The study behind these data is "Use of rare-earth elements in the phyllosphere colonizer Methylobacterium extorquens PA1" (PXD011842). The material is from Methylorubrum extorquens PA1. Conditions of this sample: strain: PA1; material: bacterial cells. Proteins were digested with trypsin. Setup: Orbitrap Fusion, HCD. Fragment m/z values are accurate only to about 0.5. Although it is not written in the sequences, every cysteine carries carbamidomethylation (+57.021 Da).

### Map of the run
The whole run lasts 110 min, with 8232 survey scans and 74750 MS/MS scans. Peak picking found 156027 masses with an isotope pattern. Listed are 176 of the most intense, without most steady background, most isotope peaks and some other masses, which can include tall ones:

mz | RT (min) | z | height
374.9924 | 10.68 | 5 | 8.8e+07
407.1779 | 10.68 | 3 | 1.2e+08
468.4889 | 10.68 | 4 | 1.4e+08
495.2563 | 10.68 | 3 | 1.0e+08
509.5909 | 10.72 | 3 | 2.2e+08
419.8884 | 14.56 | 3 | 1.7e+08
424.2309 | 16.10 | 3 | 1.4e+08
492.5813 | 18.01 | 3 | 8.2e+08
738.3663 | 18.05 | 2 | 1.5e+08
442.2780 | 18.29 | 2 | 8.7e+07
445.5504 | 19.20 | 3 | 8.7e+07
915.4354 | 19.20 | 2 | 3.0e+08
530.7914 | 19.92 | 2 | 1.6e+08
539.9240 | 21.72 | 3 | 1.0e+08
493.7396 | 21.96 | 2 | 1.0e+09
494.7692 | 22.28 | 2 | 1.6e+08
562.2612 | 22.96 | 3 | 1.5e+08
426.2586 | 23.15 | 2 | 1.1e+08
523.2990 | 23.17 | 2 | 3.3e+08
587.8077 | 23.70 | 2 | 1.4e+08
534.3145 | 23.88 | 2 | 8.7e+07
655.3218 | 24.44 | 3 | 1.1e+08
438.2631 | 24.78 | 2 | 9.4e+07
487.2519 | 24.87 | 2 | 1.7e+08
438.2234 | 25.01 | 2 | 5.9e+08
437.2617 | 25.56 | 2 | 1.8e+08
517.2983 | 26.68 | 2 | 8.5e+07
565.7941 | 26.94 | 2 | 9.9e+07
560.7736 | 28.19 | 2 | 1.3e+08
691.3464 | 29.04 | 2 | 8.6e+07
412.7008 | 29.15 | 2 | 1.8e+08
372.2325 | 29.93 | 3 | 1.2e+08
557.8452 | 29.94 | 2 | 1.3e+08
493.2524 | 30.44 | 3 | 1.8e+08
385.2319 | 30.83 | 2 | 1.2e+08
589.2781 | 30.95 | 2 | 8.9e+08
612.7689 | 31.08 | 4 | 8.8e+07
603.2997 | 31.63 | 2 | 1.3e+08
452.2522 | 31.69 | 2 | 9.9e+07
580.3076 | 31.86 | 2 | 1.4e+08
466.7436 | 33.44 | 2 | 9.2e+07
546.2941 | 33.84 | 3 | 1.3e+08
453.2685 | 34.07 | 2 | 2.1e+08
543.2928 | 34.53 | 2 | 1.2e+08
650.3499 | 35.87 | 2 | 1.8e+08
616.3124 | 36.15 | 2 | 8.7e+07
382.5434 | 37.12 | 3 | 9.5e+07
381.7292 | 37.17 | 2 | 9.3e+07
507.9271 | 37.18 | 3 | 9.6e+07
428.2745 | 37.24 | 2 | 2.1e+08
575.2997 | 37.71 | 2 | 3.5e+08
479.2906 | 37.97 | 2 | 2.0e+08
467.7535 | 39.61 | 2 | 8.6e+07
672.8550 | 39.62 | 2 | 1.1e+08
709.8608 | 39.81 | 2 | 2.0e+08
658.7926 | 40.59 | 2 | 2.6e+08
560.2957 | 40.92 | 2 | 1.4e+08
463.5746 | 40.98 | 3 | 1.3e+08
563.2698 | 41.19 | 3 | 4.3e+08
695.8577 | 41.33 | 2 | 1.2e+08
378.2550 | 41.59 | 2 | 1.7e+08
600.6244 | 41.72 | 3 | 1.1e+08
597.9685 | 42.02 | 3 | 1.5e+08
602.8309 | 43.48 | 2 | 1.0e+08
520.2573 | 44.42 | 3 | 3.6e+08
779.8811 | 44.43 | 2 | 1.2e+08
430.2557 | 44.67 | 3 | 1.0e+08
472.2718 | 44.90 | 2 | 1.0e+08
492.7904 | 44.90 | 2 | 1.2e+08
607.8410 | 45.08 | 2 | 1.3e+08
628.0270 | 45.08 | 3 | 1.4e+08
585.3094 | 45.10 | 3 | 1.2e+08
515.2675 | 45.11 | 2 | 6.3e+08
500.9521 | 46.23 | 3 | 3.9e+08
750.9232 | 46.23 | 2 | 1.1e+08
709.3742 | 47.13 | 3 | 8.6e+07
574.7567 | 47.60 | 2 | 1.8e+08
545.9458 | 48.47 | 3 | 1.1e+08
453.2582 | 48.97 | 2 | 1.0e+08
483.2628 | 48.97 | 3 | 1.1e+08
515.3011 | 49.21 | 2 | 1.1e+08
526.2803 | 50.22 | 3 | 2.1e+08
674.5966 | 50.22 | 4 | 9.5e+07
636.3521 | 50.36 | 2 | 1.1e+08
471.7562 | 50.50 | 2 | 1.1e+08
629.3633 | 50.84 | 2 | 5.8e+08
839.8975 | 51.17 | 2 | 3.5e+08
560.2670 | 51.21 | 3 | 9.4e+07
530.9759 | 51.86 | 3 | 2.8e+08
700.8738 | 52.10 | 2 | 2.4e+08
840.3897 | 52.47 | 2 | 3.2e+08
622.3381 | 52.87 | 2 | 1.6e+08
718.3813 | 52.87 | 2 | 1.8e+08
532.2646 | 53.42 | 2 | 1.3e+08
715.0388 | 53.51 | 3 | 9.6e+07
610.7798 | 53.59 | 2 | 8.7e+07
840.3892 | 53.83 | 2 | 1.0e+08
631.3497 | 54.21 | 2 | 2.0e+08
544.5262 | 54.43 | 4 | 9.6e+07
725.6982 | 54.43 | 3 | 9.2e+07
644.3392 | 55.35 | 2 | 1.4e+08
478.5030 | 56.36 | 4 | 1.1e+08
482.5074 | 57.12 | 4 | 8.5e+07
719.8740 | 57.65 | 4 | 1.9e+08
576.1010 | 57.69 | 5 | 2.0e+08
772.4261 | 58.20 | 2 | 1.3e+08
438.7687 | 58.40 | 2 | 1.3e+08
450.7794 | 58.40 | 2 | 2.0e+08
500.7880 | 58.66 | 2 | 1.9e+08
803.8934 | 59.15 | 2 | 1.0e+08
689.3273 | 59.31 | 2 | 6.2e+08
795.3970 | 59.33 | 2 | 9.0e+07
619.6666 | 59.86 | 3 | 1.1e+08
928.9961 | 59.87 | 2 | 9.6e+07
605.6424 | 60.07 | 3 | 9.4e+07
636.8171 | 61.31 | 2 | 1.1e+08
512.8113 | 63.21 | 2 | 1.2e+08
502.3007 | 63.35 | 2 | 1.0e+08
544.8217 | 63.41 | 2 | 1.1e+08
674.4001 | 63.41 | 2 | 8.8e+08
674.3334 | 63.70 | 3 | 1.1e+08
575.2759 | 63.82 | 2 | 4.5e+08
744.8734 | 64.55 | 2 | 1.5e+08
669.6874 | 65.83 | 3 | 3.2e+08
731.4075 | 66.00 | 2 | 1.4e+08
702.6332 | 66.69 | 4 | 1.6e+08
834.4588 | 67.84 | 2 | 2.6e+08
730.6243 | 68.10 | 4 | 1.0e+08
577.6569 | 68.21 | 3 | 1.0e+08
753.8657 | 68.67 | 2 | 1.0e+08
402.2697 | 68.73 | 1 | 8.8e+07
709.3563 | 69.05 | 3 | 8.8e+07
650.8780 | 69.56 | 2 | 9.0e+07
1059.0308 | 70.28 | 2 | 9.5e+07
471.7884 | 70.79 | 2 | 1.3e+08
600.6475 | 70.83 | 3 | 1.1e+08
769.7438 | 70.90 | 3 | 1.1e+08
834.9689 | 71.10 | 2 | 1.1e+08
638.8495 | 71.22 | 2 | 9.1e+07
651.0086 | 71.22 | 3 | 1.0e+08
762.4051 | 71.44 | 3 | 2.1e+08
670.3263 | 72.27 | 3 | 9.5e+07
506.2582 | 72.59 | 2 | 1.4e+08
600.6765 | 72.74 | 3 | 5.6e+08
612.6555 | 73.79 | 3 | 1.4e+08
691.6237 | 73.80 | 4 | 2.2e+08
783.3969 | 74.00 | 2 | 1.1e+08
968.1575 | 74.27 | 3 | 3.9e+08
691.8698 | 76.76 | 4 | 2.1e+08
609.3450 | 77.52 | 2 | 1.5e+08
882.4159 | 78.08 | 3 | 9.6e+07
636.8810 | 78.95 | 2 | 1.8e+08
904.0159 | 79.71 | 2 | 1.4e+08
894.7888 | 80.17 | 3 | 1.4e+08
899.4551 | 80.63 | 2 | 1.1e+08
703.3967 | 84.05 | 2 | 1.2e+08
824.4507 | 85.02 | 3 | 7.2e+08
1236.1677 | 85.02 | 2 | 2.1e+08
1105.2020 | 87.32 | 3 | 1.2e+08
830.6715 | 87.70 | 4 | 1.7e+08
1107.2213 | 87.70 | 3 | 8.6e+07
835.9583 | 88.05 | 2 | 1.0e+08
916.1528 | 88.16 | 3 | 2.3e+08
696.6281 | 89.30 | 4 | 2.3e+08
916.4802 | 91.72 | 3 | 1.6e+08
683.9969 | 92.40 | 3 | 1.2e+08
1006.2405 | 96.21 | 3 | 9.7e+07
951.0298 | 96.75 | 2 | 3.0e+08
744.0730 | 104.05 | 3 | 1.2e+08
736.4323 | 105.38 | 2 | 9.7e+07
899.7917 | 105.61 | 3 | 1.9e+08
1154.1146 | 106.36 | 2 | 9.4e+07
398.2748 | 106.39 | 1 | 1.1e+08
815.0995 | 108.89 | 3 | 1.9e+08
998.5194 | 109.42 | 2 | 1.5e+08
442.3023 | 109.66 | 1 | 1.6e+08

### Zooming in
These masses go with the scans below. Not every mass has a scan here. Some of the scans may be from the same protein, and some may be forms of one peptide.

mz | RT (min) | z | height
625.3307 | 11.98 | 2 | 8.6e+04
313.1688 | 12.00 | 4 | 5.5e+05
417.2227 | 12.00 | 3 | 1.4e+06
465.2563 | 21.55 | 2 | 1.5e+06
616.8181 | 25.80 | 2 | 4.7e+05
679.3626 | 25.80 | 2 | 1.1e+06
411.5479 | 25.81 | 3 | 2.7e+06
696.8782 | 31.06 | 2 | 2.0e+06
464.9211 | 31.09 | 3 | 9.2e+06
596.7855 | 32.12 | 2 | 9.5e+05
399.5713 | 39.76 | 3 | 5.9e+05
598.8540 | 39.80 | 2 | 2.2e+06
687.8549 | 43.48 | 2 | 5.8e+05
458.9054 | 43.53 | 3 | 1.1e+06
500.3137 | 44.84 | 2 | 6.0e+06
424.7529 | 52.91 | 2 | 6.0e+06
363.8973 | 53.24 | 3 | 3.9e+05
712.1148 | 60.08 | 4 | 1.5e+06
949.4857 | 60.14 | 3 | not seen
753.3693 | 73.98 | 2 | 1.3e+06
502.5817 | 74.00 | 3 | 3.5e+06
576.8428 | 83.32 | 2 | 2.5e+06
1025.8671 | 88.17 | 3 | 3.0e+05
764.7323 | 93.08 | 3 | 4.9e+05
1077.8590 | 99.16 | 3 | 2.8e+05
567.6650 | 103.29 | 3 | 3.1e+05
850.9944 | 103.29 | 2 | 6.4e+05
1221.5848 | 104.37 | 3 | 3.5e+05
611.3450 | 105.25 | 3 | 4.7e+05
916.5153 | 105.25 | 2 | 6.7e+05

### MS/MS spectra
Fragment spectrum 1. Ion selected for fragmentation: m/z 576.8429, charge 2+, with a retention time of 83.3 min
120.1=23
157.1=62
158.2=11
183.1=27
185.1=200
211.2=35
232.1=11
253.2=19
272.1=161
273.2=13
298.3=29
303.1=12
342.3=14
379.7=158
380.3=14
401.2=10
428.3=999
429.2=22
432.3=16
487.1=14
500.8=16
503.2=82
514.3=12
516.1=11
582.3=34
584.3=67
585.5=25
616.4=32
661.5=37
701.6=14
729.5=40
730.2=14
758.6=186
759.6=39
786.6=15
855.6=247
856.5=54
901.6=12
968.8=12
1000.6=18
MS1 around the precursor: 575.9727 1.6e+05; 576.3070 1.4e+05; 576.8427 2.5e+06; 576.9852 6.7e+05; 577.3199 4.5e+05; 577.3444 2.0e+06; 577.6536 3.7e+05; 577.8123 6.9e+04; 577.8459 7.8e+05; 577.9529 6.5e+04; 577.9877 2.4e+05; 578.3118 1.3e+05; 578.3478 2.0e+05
Assignment: LALPPFLEPR (99%)
From: Ring-cleaving dioxygenase (KEC54_13105, A0AAX3WPD1, Methylorubrum extorquens)
Peak labels: y(2) (272.1); y(5) (661.5); y(6) (758.6); y(6)(2+) (379.7); y(7) (855.6); y(7)(2+) (428.3); b(2) (185.1); b(3) (298.3); F immonium (120.1); y(6) 13C (759.6); y(7) 13C (856.5)

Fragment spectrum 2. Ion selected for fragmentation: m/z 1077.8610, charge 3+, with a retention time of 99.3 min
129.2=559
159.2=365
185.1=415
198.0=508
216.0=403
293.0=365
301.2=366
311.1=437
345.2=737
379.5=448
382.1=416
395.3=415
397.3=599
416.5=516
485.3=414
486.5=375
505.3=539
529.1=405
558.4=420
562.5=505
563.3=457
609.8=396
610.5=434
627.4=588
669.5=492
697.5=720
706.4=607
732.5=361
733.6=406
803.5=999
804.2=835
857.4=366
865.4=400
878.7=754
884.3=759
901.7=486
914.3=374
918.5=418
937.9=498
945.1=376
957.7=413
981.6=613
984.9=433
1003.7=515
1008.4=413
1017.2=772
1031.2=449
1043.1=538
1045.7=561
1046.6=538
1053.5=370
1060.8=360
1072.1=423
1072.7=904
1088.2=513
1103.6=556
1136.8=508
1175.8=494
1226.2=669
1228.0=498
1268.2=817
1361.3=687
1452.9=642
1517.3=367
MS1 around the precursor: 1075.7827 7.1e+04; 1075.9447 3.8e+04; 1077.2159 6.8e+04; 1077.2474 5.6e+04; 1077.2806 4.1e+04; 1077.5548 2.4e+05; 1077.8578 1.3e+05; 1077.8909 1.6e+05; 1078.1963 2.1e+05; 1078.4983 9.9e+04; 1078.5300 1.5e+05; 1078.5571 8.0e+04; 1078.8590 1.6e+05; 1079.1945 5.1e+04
Assignment: LLGAVGVSGDTSDNDEICALAGIEAAGLKGETGA (90%)
From: GlcG protein (TK0001_1166, A0A2N9AKA7, Methylorubrum extorquens)
Peak labels: y(6) (562.5); y(8) (732.5); y(9) (803.5); y(11) (1003.7); y(22)(2+) (1088.2); y(26)(2+) (1268.2); y(28)(2+) (1361.3); b(7) (610.5); b(8) (697.5); b(19)(2+) (937.9); y(2)-18 (129.2); parent-18(3+) (1072.1)

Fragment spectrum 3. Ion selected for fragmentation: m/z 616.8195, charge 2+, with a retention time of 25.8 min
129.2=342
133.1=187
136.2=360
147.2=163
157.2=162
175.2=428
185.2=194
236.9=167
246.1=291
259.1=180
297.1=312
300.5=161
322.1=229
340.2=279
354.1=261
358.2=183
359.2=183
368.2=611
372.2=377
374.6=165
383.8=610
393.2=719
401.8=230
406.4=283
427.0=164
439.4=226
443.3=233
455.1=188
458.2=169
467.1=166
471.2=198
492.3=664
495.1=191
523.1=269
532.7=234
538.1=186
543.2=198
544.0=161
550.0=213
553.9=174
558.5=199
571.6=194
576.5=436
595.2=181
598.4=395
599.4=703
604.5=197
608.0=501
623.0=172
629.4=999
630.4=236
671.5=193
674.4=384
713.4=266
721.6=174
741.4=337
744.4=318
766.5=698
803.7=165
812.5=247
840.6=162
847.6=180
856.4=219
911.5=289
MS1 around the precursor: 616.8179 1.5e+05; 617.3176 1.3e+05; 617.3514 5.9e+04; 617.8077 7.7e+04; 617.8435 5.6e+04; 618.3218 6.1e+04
Assignment: (-17.03)-QGAGAVHHVAFR (99%)
From: Ring-cleaving dioxygenase (KEC54_13105, A0AAX3WPD1, Methylorubrum extorquens)
Peak labels: y(1) (175.2); y(2) (322.1); y(3) (393.2); y(4) (492.3); y(5) (629.4); y(6) (766.5); y(6)(2+) (383.8); b(4) (297.1); b(5) (368.2); b(8) (741.4); b(9) (840.6); b(10) (911.5); y(1)-18 (157.2); a(5) (340.2); a(8) (713.4); parent-18(2+) (608.0); y(5) 13C (630.4)

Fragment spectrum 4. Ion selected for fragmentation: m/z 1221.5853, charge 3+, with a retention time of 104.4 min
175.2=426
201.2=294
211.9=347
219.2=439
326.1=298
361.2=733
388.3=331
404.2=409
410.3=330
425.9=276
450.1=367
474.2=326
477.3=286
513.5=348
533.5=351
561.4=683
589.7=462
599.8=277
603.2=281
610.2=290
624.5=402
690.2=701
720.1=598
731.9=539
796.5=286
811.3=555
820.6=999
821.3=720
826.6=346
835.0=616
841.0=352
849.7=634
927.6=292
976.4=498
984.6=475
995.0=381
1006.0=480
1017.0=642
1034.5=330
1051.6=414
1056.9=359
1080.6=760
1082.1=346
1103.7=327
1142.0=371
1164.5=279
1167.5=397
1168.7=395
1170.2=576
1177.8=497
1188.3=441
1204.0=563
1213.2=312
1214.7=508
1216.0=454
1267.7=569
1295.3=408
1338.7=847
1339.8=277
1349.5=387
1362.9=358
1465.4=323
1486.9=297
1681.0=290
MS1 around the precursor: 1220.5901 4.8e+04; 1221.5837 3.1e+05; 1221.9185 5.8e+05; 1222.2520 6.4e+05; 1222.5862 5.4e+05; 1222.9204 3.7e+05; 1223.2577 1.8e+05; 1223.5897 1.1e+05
Assignment: SLYFREPNGILFEIATDGPGFATDETMESLGER (90%)
From: Ring-cleaving dioxygenase (KEC54_13105, A0AAX3WPD1, Methylorubrum extorquens)
Peak labels: y(1) (175.2); y(3) (361.2); y(4) (474.2); y(5) (561.4); y(6) (690.2); y(9) (1051.6); y(11) (1267.7); y(12) (1338.7); y(15)(2+) (820.6); b(2) (201.2); b(6) (796.5); b(10) (1177.8); b(10)(2+) (589.7); parent-18(3+) (1216.0); y(12) 13C (1339.8)

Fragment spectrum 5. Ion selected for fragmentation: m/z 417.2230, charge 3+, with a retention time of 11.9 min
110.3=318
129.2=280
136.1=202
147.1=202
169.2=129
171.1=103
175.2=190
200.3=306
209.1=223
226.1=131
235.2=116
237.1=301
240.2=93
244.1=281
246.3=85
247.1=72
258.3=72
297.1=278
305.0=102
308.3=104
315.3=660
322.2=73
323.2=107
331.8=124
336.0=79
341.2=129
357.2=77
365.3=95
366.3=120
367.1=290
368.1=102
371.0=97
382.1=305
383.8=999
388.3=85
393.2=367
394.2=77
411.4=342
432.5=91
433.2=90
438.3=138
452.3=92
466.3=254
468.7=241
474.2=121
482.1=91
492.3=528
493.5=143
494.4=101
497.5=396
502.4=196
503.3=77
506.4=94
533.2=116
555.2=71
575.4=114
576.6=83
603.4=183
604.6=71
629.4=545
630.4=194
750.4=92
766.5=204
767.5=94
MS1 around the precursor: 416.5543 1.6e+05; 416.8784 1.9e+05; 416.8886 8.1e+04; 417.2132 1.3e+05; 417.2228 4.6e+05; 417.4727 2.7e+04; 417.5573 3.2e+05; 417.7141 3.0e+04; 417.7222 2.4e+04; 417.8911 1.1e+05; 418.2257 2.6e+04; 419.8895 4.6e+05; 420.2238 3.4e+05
Compared with scan 3, the neutral mass is about 17.02 Da heavier. Shared peaks include scan 3's y(1), y(2), y(3), y(4), y(5), y(6) and y(6)(2+).
Assignment: QGAGAVHHVAFR (99%)
From: Ring-cleaving dioxygenase (KEC54_13105, A0AAX3WPD1, Methylorubrum extorquens)
Peak labels: y(1) (175.2); y(2) (322.2); y(3) (393.2); y(4) (492.3); y(5) (629.4); y(5)(2+) (315.3); y(6) (766.5); y(6)(2+) (383.8); y(9)(2+) (497.5); y(10)(2+) (533.2); b(3)-17 (240.2); b(6)-18 (466.3); b(7)-18 (603.4); a(5) (357.2); parent-18(3+) (411.4); H immonium (110.3); y(3) 13C (394.2); y(4) 13C (493.5); y(5) 13C (630.4); y(6) 13C (767.5)

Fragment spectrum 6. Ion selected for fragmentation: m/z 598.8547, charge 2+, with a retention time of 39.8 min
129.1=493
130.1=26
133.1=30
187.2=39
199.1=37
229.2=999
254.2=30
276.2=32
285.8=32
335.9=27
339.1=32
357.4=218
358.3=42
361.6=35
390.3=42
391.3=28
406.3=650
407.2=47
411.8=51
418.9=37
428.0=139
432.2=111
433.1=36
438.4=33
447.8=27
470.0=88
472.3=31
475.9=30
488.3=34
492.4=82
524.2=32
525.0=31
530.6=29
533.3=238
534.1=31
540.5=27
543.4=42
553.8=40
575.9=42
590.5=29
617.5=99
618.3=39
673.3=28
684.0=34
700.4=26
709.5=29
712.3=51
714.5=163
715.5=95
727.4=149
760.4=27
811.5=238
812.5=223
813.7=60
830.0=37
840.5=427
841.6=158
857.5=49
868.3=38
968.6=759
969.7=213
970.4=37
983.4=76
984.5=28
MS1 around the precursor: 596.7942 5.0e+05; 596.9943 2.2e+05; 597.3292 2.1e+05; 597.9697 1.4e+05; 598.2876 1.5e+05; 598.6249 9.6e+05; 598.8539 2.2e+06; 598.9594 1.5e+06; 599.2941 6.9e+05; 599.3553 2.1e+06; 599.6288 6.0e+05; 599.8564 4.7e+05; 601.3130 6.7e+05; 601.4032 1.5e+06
Assignment: RAEIEAGLKPL (95%)
From: Ring-cleaving dioxygenase (KEC54_13105, A0AAX3WPD1, Methylorubrum extorquens)
Peak labels: y(2) (229.2); y(8) (840.5); b(9) (968.6); b(10)(2+) (533.3); a(1) (129.1); y(3) or b(3) (357.4); b(4) or y(4) (470.0); y(7) or b(7) (727.4); y(8) 13C (841.6)

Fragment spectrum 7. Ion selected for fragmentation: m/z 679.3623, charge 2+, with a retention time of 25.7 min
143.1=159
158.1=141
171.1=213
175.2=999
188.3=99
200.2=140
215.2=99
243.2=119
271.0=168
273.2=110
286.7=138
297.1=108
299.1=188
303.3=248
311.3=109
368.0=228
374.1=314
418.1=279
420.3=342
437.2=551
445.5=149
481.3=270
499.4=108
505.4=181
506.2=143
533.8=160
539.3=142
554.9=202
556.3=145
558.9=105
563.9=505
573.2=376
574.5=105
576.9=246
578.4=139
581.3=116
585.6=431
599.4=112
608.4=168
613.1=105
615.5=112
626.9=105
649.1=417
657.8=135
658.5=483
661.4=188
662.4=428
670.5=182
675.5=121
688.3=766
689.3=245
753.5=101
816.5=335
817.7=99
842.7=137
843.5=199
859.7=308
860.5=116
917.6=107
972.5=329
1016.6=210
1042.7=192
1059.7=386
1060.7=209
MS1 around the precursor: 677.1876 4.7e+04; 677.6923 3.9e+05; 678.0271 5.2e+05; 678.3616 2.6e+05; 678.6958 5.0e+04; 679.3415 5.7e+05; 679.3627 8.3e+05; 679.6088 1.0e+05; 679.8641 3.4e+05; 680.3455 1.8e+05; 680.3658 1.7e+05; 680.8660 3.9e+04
Assignment: VAQSIK(+43.01)DQAAQR (90%)
From: Transcription termination/antitermination protein NusG (nusG, A0A1S1P0P0, Methylorubrum extorquens)
Peak labels: y(1) (175.2); y(2) (303.3); y(3) (374.1); y(4) (445.5); y(5) (573.2); y(6) (688.3); y(7) (859.7); y(8) (972.5); y(9) (1059.7); b(2) (171.1); b(3) (299.1); b(5) (499.4); y(1)-17 (158.1); y(5)-17 (556.3); b(4)-18 (368.0); b(5)-18 (481.3); a(2) (143.1); y(6) 13C (689.3); y(9) 13C (1060.7)

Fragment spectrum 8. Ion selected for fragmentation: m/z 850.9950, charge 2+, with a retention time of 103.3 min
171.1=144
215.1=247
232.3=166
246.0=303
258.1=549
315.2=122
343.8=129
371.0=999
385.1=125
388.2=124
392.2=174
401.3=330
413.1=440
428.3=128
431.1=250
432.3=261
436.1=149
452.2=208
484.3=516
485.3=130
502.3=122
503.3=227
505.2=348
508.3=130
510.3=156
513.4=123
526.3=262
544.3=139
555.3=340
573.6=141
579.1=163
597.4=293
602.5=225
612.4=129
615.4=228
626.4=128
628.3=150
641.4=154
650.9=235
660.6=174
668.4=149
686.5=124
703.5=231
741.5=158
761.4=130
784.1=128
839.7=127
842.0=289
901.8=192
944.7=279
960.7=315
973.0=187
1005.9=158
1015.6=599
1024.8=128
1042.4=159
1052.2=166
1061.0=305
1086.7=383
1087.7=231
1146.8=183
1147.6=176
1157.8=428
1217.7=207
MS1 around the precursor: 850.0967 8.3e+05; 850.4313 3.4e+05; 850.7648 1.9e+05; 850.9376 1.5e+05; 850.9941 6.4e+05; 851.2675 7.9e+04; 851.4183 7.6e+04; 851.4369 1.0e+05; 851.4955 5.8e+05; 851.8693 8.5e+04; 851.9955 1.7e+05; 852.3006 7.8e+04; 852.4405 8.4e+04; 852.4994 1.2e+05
Assignment: TDLTLAAAQTLVATALK (98%)
From: GlcG protein (TK0001_1166, A0A2N9AKA7, Methylorubrum extorquens)
Peak labels: y(4) (432.3); y(5) (503.3); y(6) (602.5); y(9) (944.7); y(10) (1015.6); y(11) (1086.7); y(12) (1157.8); b(4) (431.1); b(5) (544.3); b(6) (615.4); b(5)-18 (526.3); b(6)-18 (597.4); b(7)-18 (668.4); b(7) or y(14)(2+) (686.5); parent-18(2+) (842.0); y(11) 13C (1087.7)

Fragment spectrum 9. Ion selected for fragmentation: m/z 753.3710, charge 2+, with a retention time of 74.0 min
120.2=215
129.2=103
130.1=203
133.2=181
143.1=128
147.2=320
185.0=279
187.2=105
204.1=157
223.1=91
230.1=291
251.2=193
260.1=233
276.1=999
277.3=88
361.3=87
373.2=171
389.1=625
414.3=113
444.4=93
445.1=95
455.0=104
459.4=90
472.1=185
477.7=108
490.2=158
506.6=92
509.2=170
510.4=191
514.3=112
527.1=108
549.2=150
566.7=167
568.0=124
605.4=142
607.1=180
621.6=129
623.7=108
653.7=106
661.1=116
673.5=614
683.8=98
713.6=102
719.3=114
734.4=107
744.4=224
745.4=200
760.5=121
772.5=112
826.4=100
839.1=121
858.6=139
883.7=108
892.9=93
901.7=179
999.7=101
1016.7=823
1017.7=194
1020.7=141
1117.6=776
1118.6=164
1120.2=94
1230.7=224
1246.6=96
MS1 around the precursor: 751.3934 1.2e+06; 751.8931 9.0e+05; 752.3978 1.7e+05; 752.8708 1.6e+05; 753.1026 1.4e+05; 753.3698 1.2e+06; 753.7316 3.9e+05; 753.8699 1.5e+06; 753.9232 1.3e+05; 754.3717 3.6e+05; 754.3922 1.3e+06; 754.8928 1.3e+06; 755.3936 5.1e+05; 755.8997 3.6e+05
Assignment: CDLTDEVYHLIK (99%)
From: Transcription termination/antitermination protein NusG (nusG, A0A1S1P0P0, Methylorubrum extorquens)
Peak labels: y(1) (147.2); y(2) (260.1); y(3) (373.2); y(4) (510.4); y(6) (772.5); y(7) (901.7); y(8) (1016.7); y(9) (1117.6); y(10) (1230.7); b(2) (276.1); b(3) (389.1); b(4) (490.2); b(5) (605.4); b(6) (734.4); b(10) (1246.6); y(1)-18 (129.2); y(1)-17 (130.1); b(4)-18 (472.1); a(1) (133.2); a(3) (361.3); y(5) or y(11)(2+) (673.5); parent-18(2+) (744.4); y(8) 13C (1017.7); y(9) 13C (1118.6)

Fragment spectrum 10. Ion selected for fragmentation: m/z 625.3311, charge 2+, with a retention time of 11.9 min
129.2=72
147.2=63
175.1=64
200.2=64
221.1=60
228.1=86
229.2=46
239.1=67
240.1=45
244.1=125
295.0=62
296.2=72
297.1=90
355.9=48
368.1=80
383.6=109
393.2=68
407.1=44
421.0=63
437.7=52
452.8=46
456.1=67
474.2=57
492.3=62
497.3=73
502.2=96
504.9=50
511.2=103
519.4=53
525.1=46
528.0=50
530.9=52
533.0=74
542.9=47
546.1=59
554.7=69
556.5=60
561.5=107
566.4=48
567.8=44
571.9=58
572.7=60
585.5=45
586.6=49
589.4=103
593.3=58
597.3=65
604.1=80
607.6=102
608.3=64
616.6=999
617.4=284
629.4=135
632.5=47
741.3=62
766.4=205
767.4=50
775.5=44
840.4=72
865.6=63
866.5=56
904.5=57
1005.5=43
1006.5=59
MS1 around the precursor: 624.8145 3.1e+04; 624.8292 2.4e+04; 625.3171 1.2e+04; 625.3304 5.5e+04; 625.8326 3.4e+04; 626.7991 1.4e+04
The same neutral mass as scan 5, at another charge and at about the same time. Shared peaks include that scan's y(1), y(3), y(4), y(5), y(6) and y(6)(2+).
Assignment: QGAGAVHHVAFR (99%)
From: Ring-cleaving dioxygenase (KEC54_13105, A0AAX3WPD1, Methylorubrum extorquens)
Peak labels: y(1) (175.1); y(3) (393.2); y(4) (492.3); y(5) (629.4); y(6) (766.4); y(6)(2+) (383.6); y(7) (865.6); y(11)(2+) (561.5); y(4)-18 (474.2); b(3)-18 (239.1); b(4)-18 (296.2); b(4)-17 (297.1); b(5)-17 (368.1); b(7)-17 (604.1); b(8)-17 (741.3); b(9)-17 (840.4); parent-18(2+) (616.6); y(6) 13C (767.4)

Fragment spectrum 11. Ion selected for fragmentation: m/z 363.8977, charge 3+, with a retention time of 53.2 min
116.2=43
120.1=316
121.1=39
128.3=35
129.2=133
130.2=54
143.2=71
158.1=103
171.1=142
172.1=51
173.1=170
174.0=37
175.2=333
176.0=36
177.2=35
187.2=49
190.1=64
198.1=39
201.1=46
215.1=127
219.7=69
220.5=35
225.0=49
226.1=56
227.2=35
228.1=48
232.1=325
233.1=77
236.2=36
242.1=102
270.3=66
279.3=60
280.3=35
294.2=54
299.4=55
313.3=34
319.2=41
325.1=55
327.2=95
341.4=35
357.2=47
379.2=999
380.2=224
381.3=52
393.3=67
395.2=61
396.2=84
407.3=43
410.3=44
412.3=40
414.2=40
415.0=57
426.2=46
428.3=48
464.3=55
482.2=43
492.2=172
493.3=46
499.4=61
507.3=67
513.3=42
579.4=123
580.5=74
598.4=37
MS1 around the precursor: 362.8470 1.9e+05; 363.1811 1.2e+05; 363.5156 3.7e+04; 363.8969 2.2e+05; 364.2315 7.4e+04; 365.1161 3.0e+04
Assignment: LKVAVSIFGR (99%)
From: Transcription termination/antitermination protein NusG (nusG, A0A1S1P0P0, Methylorubrum extorquens)
Peak labels: y(1) (175.2); y(2) (232.1); y(3) (379.2); y(4) (492.2); y(5) (579.4); b(2) (242.1); b(3)(2+) (171.1); b(4) (412.3); b(6) (598.4); y(1)-17 (158.1); y(2)-17 (215.1); F immonium (120.1); y(3) 13C (380.2)

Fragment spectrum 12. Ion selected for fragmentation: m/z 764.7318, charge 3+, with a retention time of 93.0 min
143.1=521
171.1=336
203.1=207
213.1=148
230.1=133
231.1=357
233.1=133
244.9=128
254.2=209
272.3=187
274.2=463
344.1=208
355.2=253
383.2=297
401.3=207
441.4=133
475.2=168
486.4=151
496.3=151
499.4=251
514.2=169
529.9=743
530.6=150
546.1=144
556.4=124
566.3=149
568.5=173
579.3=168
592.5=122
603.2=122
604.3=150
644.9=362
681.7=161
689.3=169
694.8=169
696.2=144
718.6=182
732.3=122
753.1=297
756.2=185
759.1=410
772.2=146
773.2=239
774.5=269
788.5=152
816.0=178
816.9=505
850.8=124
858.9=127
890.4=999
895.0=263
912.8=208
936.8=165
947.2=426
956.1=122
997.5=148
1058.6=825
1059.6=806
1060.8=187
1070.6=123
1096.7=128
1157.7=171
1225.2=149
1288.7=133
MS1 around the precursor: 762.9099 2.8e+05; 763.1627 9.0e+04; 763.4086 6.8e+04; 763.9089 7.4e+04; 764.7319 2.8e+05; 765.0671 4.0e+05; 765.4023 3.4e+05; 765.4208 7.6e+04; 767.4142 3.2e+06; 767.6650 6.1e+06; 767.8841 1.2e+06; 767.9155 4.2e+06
Assignment: GLTELFDEVMVPTEKVTEVR (99%)
From: Transcription termination/antitermination protein NusG (nusG, A0A1S1P0P0, Methylorubrum extorquens)
Peak labels: y(2) (274.2); y(5) (603.2); y(9) (1058.6); y(9)(2+) (529.9); y(10) (1157.7); y(10)(2+) (579.3); y(11) (1288.7); y(11)(2+) (644.9); y(12)(2+) (694.8); y(14)(2+) (816.9); y(15)(2+) (890.4); b(2) (171.1); b(3) (272.3); b(4) (401.3); b(5) (514.2); b(10)(2+) (568.5); b(16)(2+) (895.0); b(3)-18 (254.2); b(4)-18 (383.2); b(5)-18 (496.3); a(2) (143.1); y(4)-18 or a(5) (486.4)

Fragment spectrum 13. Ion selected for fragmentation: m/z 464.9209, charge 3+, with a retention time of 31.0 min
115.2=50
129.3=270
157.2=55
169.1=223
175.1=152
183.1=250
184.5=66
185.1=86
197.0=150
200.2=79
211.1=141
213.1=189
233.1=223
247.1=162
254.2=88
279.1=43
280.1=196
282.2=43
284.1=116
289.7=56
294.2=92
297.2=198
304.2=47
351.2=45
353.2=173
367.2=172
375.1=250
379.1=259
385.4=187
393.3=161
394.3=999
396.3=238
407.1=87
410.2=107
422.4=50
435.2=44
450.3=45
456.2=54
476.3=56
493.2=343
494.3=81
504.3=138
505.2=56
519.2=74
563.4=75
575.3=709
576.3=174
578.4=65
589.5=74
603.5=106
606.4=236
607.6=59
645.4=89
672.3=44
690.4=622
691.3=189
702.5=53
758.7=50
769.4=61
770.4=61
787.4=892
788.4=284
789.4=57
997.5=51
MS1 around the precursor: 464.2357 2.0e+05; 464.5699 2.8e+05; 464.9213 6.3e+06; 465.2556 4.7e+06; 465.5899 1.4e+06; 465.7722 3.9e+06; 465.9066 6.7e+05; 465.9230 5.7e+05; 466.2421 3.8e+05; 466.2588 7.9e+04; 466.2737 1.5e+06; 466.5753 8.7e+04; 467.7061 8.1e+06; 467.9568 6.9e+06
Assignment: AKPVPIPDAEAER (99%)
From: Transcription termination/antitermination protein NusG (nusG, A0A1S1P0P0, Methylorubrum extorquens)
Peak labels: y(1) (175.1); y(2) (304.2); y(3) (375.1); y(4) (504.3); y(5) (575.3); y(6) (690.4); y(7) (787.4); y(7)(2+) (394.3); y(9) (997.5); b(2) (200.2); b(3) (297.2); b(4) (396.3); b(5) (493.2); b(5)(2+) (247.1); b(6) (606.4); b(8)(2+) (410.2); y(1)-18 (157.2); y(6)-18 (672.3); y(7)-18 (769.4); y(7)-18(2+) (385.4); b(2)-17 (183.1); b(3)-17 (280.1); b(5)-17 (476.3); b(5) 13C (494.3); y(4) 13C (505.2); y(5) 13C (576.3); b(6) 13C (607.6); y(6) 13C (691.3); y(7) 13C (788.4)

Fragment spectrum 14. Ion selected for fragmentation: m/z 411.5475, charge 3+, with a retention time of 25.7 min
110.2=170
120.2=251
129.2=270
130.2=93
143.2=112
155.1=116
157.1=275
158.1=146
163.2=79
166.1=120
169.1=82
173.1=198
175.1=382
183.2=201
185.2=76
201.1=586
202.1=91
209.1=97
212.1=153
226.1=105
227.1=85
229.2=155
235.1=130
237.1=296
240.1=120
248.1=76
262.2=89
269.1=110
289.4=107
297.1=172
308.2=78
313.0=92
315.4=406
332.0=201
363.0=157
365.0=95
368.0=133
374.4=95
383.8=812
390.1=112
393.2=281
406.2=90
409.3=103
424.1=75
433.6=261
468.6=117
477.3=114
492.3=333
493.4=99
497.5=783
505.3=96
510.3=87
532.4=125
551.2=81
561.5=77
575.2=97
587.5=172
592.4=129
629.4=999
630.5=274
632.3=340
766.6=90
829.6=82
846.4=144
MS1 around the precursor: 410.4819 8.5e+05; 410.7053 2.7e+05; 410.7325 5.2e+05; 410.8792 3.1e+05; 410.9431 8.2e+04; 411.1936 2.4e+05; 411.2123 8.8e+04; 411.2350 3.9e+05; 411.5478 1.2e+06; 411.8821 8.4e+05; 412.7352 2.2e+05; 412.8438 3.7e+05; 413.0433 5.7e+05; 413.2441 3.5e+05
Same neutral mass as scan 3, in a different charge state and at about the same time. Shared peaks include that scan's b(4), y(1), y(3), y(4), y(5) and y(6)(2+).
Assignment: (-17.03)-QGAGAVHHVAFR (99%)
From: Ring-cleaving dioxygenase (KEC54_13105, A0AAX3WPD1, Methylorubrum extorquens)
Peak labels: y(1) (175.1); y(3) (393.2); y(4) (492.3); y(5) (629.4); y(5)(2+) (315.4); y(6)(2+) (383.8); y(7)(2+) (433.6); y(9)(2+) (497.5); y(11)(2+) (561.5); b(2) (169.1); b(3) (240.1); b(4) (297.1); b(8)(3+) (248.1); y(1)-18 (157.1); a(3) (212.1); a(4) (269.1); H immonium (110.2); F immonium (120.2); y(4) 13C (493.4); y(5) 13C (630.5)

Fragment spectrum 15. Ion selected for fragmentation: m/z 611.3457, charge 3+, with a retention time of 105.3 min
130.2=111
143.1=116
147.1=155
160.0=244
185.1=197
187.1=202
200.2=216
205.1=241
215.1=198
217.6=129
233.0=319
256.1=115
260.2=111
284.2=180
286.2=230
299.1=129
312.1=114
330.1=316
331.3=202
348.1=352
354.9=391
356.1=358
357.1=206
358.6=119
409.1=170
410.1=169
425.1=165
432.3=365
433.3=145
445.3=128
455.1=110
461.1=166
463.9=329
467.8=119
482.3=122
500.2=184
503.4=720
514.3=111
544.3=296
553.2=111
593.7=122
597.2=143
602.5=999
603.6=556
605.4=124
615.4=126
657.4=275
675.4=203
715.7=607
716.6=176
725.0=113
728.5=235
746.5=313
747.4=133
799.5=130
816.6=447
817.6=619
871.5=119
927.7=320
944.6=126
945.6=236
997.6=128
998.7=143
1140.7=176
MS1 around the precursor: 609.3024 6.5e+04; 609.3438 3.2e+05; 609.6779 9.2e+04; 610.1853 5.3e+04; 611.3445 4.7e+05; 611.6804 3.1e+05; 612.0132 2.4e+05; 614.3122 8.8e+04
Relative to scan 8, the neutral mass is about 131.04 Da heavier. Recurring here: scan 8's y(4), y(5), y(6) and y(9). Shifted by that mass: scan 8's b(5) to 675.4 (b(6) here), b(6) to 746.5 (b(7) here).
Assignment: MTDLTLAAAQTLVATALK (99%)
From: GlcG protein (TK0001_1166, A0A2N9AKA7, Methylorubrum extorquens)
Peak labels: y(1) (147.1); y(2) (260.2); y(4) (432.3); y(5) (503.4); y(6) (602.5); y(7) (715.7); y(7)(2+) (358.6); y(8) (816.6); y(8)(2+) (409.1); y(9) (944.6); b(2) (233.0); b(3) (348.1); b(4) (461.1); b(6) (675.4); b(7) (746.5); b(8) (817.6); b(2)-18 (215.1); b(3)-18 (330.1); b(6)-18 (657.4); b(7)-18 (728.5); a(2) (205.1); b(5)-18 or y(11)(2+) (544.3); b(8)-18 or y(8)-17 (799.5); y(4) 13C (433.3); y(7) 13C (716.6); b(7) 13C (747.4)

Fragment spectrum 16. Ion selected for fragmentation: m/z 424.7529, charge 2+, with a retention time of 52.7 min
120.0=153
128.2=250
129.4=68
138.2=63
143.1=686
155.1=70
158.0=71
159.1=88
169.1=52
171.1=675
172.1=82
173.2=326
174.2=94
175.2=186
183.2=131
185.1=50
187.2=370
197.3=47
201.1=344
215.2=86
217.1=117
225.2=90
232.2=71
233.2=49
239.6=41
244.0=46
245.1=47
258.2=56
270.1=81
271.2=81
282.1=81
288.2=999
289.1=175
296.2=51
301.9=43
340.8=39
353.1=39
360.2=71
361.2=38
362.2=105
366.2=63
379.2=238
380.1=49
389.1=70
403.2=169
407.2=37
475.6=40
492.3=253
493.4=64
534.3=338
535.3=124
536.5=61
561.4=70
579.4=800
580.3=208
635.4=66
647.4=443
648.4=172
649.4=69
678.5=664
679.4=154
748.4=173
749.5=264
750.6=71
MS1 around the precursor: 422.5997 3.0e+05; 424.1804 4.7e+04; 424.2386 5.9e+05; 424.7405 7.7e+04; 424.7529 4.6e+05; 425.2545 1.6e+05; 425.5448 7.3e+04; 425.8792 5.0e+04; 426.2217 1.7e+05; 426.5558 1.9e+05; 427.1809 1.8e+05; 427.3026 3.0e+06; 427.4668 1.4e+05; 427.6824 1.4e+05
Compared with scan 11, the neutral mass is about 241.18 Da lighter. Shared peaks include that scan's y(1), y(2), y(3), y(4) and y(5). Shifted by that mass: scan 11's b(4) to 171.1 (b(2) here).
Assignment: VAVSIFGR (99%)
From: Transcription termination/antitermination protein NusG (nusG, A0A1S1P0P0, Methylorubrum extorquens)
Peak labels: y(1) (175.2); y(2) (232.2); y(3) (379.2); y(4) (492.3); y(5) (579.4); y(6) (678.5); y(7) (749.5); b(2) (171.1); b(3) (270.1); y(2)-17 (215.2); y(3)-17 (362.2); y(5)-18 (561.4); a(2) (143.1); F immonium (120.0); y(3) 13C (380.1); y(4) 13C (493.4); y(5) 13C (580.3); y(6) 13C (679.4); y(7) 13C (750.6)

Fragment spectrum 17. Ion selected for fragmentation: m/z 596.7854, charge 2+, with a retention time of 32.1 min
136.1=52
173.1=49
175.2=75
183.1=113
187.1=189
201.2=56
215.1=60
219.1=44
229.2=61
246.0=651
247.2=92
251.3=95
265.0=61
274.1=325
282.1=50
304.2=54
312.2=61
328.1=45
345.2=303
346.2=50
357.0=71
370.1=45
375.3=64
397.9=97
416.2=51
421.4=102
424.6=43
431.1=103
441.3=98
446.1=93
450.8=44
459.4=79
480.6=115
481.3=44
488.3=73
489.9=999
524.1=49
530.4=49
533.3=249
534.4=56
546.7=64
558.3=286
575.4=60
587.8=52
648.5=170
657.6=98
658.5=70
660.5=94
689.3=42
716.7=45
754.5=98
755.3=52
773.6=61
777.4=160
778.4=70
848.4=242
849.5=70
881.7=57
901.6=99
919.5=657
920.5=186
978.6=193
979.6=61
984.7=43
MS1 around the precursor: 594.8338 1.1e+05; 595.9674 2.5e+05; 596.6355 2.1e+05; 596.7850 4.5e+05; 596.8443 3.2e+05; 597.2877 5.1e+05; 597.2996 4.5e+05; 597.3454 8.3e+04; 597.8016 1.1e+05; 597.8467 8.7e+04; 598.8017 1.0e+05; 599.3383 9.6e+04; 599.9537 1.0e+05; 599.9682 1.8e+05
Assignment: CLAAEDGTSLR (99%)
From: GlcG protein (TK0001_1166, A0A2N9AKA7, Methylorubrum extorquens)
Peak labels: y(1) (175.2); y(3) (375.3); y(5) (533.3); y(6) (648.5); y(7) (777.4); y(8) (848.4); y(9) (919.5); b(2) (274.1); b(3) (345.2); b(4) (416.2); b(6) (660.5); y(4)-17 (459.4); y(9)-18 (901.6); a(2) (246.0); a(7) (689.3); parent-18(2+) (587.8); y(5) 13C (534.4); y(7) 13C (778.4); y(8) 13C (849.5); y(9) 13C (920.5)

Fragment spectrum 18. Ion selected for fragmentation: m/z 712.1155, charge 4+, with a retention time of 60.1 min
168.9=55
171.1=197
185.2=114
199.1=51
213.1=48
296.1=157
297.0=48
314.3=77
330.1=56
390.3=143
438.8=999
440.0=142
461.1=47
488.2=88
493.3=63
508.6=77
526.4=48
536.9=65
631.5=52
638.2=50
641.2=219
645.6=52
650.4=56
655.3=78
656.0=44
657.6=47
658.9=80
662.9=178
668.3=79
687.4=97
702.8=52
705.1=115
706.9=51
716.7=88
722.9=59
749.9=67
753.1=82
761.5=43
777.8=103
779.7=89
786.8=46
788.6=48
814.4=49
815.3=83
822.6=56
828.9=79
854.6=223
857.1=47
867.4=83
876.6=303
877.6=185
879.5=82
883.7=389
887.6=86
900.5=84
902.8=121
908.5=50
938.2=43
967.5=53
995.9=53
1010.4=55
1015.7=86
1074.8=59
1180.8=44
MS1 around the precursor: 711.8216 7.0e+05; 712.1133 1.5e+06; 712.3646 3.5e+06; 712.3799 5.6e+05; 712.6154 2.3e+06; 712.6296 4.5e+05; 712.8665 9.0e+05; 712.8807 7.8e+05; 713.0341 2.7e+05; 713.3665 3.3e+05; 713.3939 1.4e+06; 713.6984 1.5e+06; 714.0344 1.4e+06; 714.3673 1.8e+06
Assignment: LSLVDDGGVGPAHPWQGSPVPPEHQIR (90%)
From: a variant or close relative of Ring-cleaving dioxygenase (KEC54_13105, A0AAX3WPD1, Methylorubrum extorquens)
Peak labels: y(6)(2+) (390.3); y(7) (876.6); y(7)(2+) (438.8); y(8)(2+) (488.2); y(9)(2+) (536.9); y(14)(2+) (814.4); b(3) (314.3); b(11) (1010.4); b(16)(2+) (815.3); b(18)(2+) (887.6); b(3)-18 (296.1); y(7) 13C (877.6)

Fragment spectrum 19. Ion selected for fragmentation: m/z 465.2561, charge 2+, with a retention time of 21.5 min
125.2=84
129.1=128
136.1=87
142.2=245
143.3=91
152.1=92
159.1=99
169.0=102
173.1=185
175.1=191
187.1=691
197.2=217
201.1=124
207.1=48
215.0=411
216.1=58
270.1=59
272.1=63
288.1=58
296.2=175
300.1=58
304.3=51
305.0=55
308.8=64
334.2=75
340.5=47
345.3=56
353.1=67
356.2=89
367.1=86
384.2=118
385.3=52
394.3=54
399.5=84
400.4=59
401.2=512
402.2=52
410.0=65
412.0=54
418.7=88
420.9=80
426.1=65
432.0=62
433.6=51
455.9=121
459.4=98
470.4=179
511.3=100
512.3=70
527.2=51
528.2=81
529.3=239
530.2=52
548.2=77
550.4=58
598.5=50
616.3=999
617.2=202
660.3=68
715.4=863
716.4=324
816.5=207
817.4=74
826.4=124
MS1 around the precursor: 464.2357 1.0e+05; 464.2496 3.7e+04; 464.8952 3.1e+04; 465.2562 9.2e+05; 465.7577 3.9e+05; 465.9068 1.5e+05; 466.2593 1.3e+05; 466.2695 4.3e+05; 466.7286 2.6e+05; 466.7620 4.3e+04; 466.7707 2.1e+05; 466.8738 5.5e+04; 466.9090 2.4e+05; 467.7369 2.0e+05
Assignment: LTVSQPER (99%)
From: Ring-cleaving dioxygenase (KEC54_13105, A0AAX3WPD1, Methylorubrum extorquens)
Peak labels: y(1) (175.1); y(2) (304.3); y(5) (616.3); y(5)(2+) (308.8); y(6) (715.4); y(7) (816.5); b(2) (215.0); y(3)-17 (384.2); b(2)-18 (197.2); b(3)-18 (296.2); a(2) (187.1); y(3) or b(4) (401.2); b(5)-18 or y(4)-18 (511.3); y(4) or b(5) (529.3); y(5) 13C (617.2); y(6) 13C (716.4); y(7) 13C (817.4)

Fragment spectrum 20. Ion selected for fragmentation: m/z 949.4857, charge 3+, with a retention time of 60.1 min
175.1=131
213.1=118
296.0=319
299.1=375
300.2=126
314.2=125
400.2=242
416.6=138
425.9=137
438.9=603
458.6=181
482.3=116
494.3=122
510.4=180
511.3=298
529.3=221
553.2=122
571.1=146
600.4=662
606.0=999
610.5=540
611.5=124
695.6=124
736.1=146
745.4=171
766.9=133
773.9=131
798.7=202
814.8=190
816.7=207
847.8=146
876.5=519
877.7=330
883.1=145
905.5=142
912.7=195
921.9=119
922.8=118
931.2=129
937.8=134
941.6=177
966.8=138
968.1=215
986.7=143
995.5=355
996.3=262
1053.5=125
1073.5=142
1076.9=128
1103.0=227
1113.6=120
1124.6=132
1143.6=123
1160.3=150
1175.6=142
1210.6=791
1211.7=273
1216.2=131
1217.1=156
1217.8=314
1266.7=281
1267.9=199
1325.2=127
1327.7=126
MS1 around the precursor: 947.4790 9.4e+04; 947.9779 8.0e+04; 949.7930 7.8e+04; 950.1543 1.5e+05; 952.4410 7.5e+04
Assignment: LSLVDDGGVGPAHPWQGSPVPPEHQIR picked at isotope +1 (90%)
From: a variant or close relative of Ring-cleaving dioxygenase (KEC54_13105, A0AAX3WPD1, Methylorubrum extorquens)
Peak labels: y(1) (175.1); y(4) (553.2); y(7) (876.5); y(7)(2+) (438.9); y(15)(2+) (883.1); y(18)(2+) (995.5); y(23)(2+) (1217.1); y(24)(2+) (1266.7); b(3) (314.2); b(5)-18 (510.4); y(13)(3+) or b(5)-17 (511.3); y(20)(2+) or b(22)-18(2+) (1073.5); y(7) 13C (877.7)

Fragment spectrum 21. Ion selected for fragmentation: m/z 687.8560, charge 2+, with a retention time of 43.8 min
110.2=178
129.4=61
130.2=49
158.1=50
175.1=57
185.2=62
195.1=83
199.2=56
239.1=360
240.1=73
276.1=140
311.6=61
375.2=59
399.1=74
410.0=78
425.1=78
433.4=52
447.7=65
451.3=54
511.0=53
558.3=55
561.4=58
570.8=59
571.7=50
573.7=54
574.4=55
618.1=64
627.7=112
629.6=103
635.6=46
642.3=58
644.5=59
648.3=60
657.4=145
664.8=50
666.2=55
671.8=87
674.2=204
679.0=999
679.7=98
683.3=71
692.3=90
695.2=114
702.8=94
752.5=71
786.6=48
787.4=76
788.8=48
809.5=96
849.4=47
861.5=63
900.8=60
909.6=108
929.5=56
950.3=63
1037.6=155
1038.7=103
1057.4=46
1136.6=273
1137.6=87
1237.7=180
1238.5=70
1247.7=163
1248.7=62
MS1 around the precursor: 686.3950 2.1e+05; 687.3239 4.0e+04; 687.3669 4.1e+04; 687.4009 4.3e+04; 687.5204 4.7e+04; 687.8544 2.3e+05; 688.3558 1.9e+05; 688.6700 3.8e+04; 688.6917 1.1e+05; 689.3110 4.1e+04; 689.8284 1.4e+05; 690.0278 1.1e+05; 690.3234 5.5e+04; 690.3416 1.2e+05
Assignment: HTVSFEIGETVR (99%)
From: Transcription termination/antitermination protein NusG (nusG, A0A1S1P0P0, Methylorubrum extorquens)
Peak labels: y(1) (175.1); y(3) (375.2); y(5) (561.4); y(6) (674.2); y(9) (1037.6); y(10) (1136.6); y(11) (1237.7); b(2) (239.1); b(4) (425.1); y(1)-17 (158.1); y(6)-17 (657.4); b(6)-18 (683.3); parent-18(2+) (679.0); parent-17(2+) (679.7); y(9) 13C (1038.7); y(10) 13C (1137.6); y(11) 13C (1238.5)

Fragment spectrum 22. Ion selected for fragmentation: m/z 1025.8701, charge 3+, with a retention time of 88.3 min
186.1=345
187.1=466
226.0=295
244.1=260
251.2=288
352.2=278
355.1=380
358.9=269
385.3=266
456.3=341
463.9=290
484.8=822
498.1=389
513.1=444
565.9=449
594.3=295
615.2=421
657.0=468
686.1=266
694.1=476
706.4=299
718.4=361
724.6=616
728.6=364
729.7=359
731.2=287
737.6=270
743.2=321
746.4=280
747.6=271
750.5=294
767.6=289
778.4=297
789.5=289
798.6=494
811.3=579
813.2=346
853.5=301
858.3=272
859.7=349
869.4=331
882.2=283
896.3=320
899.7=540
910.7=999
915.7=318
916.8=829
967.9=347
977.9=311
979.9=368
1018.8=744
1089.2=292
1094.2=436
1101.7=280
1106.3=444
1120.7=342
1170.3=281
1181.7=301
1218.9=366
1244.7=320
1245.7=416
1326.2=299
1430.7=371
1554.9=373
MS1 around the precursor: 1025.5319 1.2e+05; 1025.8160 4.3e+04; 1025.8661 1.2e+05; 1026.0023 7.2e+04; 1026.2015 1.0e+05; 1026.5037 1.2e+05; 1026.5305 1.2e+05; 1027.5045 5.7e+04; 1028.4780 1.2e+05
Assignment: ARTFELPEGEVTVFETGEGGPAAEVQLLK picked at isotope +1 (35%); else anything else (65%)
From: Ring-cleaving dioxygenase (KEC54_13105, A0AAX3WPD1, Methylorubrum extorquens), if the peptide is right
Peak labels: y(4)(2+) (251.2); y(9)(2+) (484.8); b(6) (718.4); b(10)(2+) (565.9); b(11)(2+) (615.2); b(15)(2+) (853.5); y(23)-18(2+) (1170.3); b(8)-18(2+) (463.9)

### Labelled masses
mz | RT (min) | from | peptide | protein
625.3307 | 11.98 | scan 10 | QGAGAVHHVAFR | Ring-cleaving dioxygenase (A0AAX3WPD1)
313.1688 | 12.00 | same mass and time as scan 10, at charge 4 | QGAGAVHHVAFR | Ring-cleaving dioxygenase (A0AAX3WPD1)
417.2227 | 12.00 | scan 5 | QGAGAVHHVAFR | Ring-cleaving dioxygenase (A0AAX3WPD1)
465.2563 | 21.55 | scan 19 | LTVSQPER | Ring-cleaving dioxygenase (A0AAX3WPD1)
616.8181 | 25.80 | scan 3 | (-17.03)-QGAGAVHHVAFR | Ring-cleaving dioxygenase (A0AAX3WPD1)
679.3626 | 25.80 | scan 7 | VAQSIK(+43.01)DQAAQR | nusG
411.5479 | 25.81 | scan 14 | (-17.03)-QGAGAVHHVAFR | Ring-cleaving dioxygenase (A0AAX3WPD1)
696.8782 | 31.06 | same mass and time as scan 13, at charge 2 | AKPVPIPDAEAER | nusG
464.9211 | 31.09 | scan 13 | AKPVPIPDAEAER | nusG
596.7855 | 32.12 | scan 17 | CLAAEDGTSLR | GlcG protein (A0A2N9AKA7)
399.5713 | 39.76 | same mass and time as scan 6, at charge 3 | RAEIEAGLKPL | Ring-cleaving dioxygenase (A0AAX3WPD1)
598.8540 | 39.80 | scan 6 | RAEIEAGLKPL | Ring-cleaving dioxygenase (A0AAX3WPD1)
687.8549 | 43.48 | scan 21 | HTVSFEIGETVR | nusG
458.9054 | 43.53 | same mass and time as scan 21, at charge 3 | HTVSFEIGETVR | nusG
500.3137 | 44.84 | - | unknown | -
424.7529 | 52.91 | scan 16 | VAVSIFGR | nusG
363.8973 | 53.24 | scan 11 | LKVAVSIFGR | nusG
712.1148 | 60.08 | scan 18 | LSLVDDGGVGPAHPWQGSPVPPEHQIR | a variant or close relative of Ring-cleaving dioxygenase (A0AAX3WPD1)
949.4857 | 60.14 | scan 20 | LSLVDDGGVGPAHPWQGSPVPPEHQIR picked at isotope +1 | a variant or close relative of Ring-cleaving dioxygenase (A0AAX3WPD1)
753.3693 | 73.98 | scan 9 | CDLTDEVYHLIK | nusG
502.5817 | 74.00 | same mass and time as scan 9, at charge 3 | CDLTDEVYHLIK | nusG
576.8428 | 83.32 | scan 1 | LALPPFLEPR | Ring-cleaving dioxygenase (A0AAX3WPD1)
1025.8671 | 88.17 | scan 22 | ARTFELPEGEVTVFETGEGGPAAEVQLLK picked at isotope +1 (only a guess) | Ring-cleaving dioxygenase (A0AAX3WPD1), if the peptide is right
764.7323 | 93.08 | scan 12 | GLTELFDEVMVPTEKVTEVR | nusG
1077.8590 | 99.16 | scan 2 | LLGAVGVSGDTSDNDEICALAGIEAAGLKGETGA | GlcG protein (A0A2N9AKA7)
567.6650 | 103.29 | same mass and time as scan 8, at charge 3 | TDLTLAAAQTLVATALK | GlcG protein (A0A2N9AKA7)
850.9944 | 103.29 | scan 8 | TDLTLAAAQTLVATALK | GlcG protein (A0A2N9AKA7)
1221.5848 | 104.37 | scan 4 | SLYFREPNGILFEIATDGPGFATDETMESLGER | Ring-cleaving dioxygenase (A0AAX3WPD1)
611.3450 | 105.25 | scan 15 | MTDLTLAAAQTLVATALK | GlcG protein (A0A2N9AKA7)
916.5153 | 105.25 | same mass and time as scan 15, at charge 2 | MTDLTLAAAQTLVATALK | GlcG protein (A0A2N9AKA7)

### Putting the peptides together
- Scans 1, 3, 4, 5, 6, 10, 14, 18, 19 and 20: 6 peptides of Ring-cleaving dioxygenase (KEC54_13105, A0AAX3WPD1, Methylorubrum extorquens) or of its close relatives. Scan 22 may belong here too.
- Scans 2, 8, 15 and 17: 4 peptides of GlcG protein (TK0001_1166, A0A2N9AKA7, Methylorubrum extorquens). These scans cover residues 1-18, 41-51 and 112-145 of its 145 residues.
- Scans 7, 9, 11, 12, 13, 16 and 21: 7 peptides of Transcription termination/antitermination protein NusG (nusG, A0A1S1P0P0, Methylorubrum extorquens). These scans cover residues 18-49, 69-80, 94-106, 120-131 and 154-163 of its 177 residues.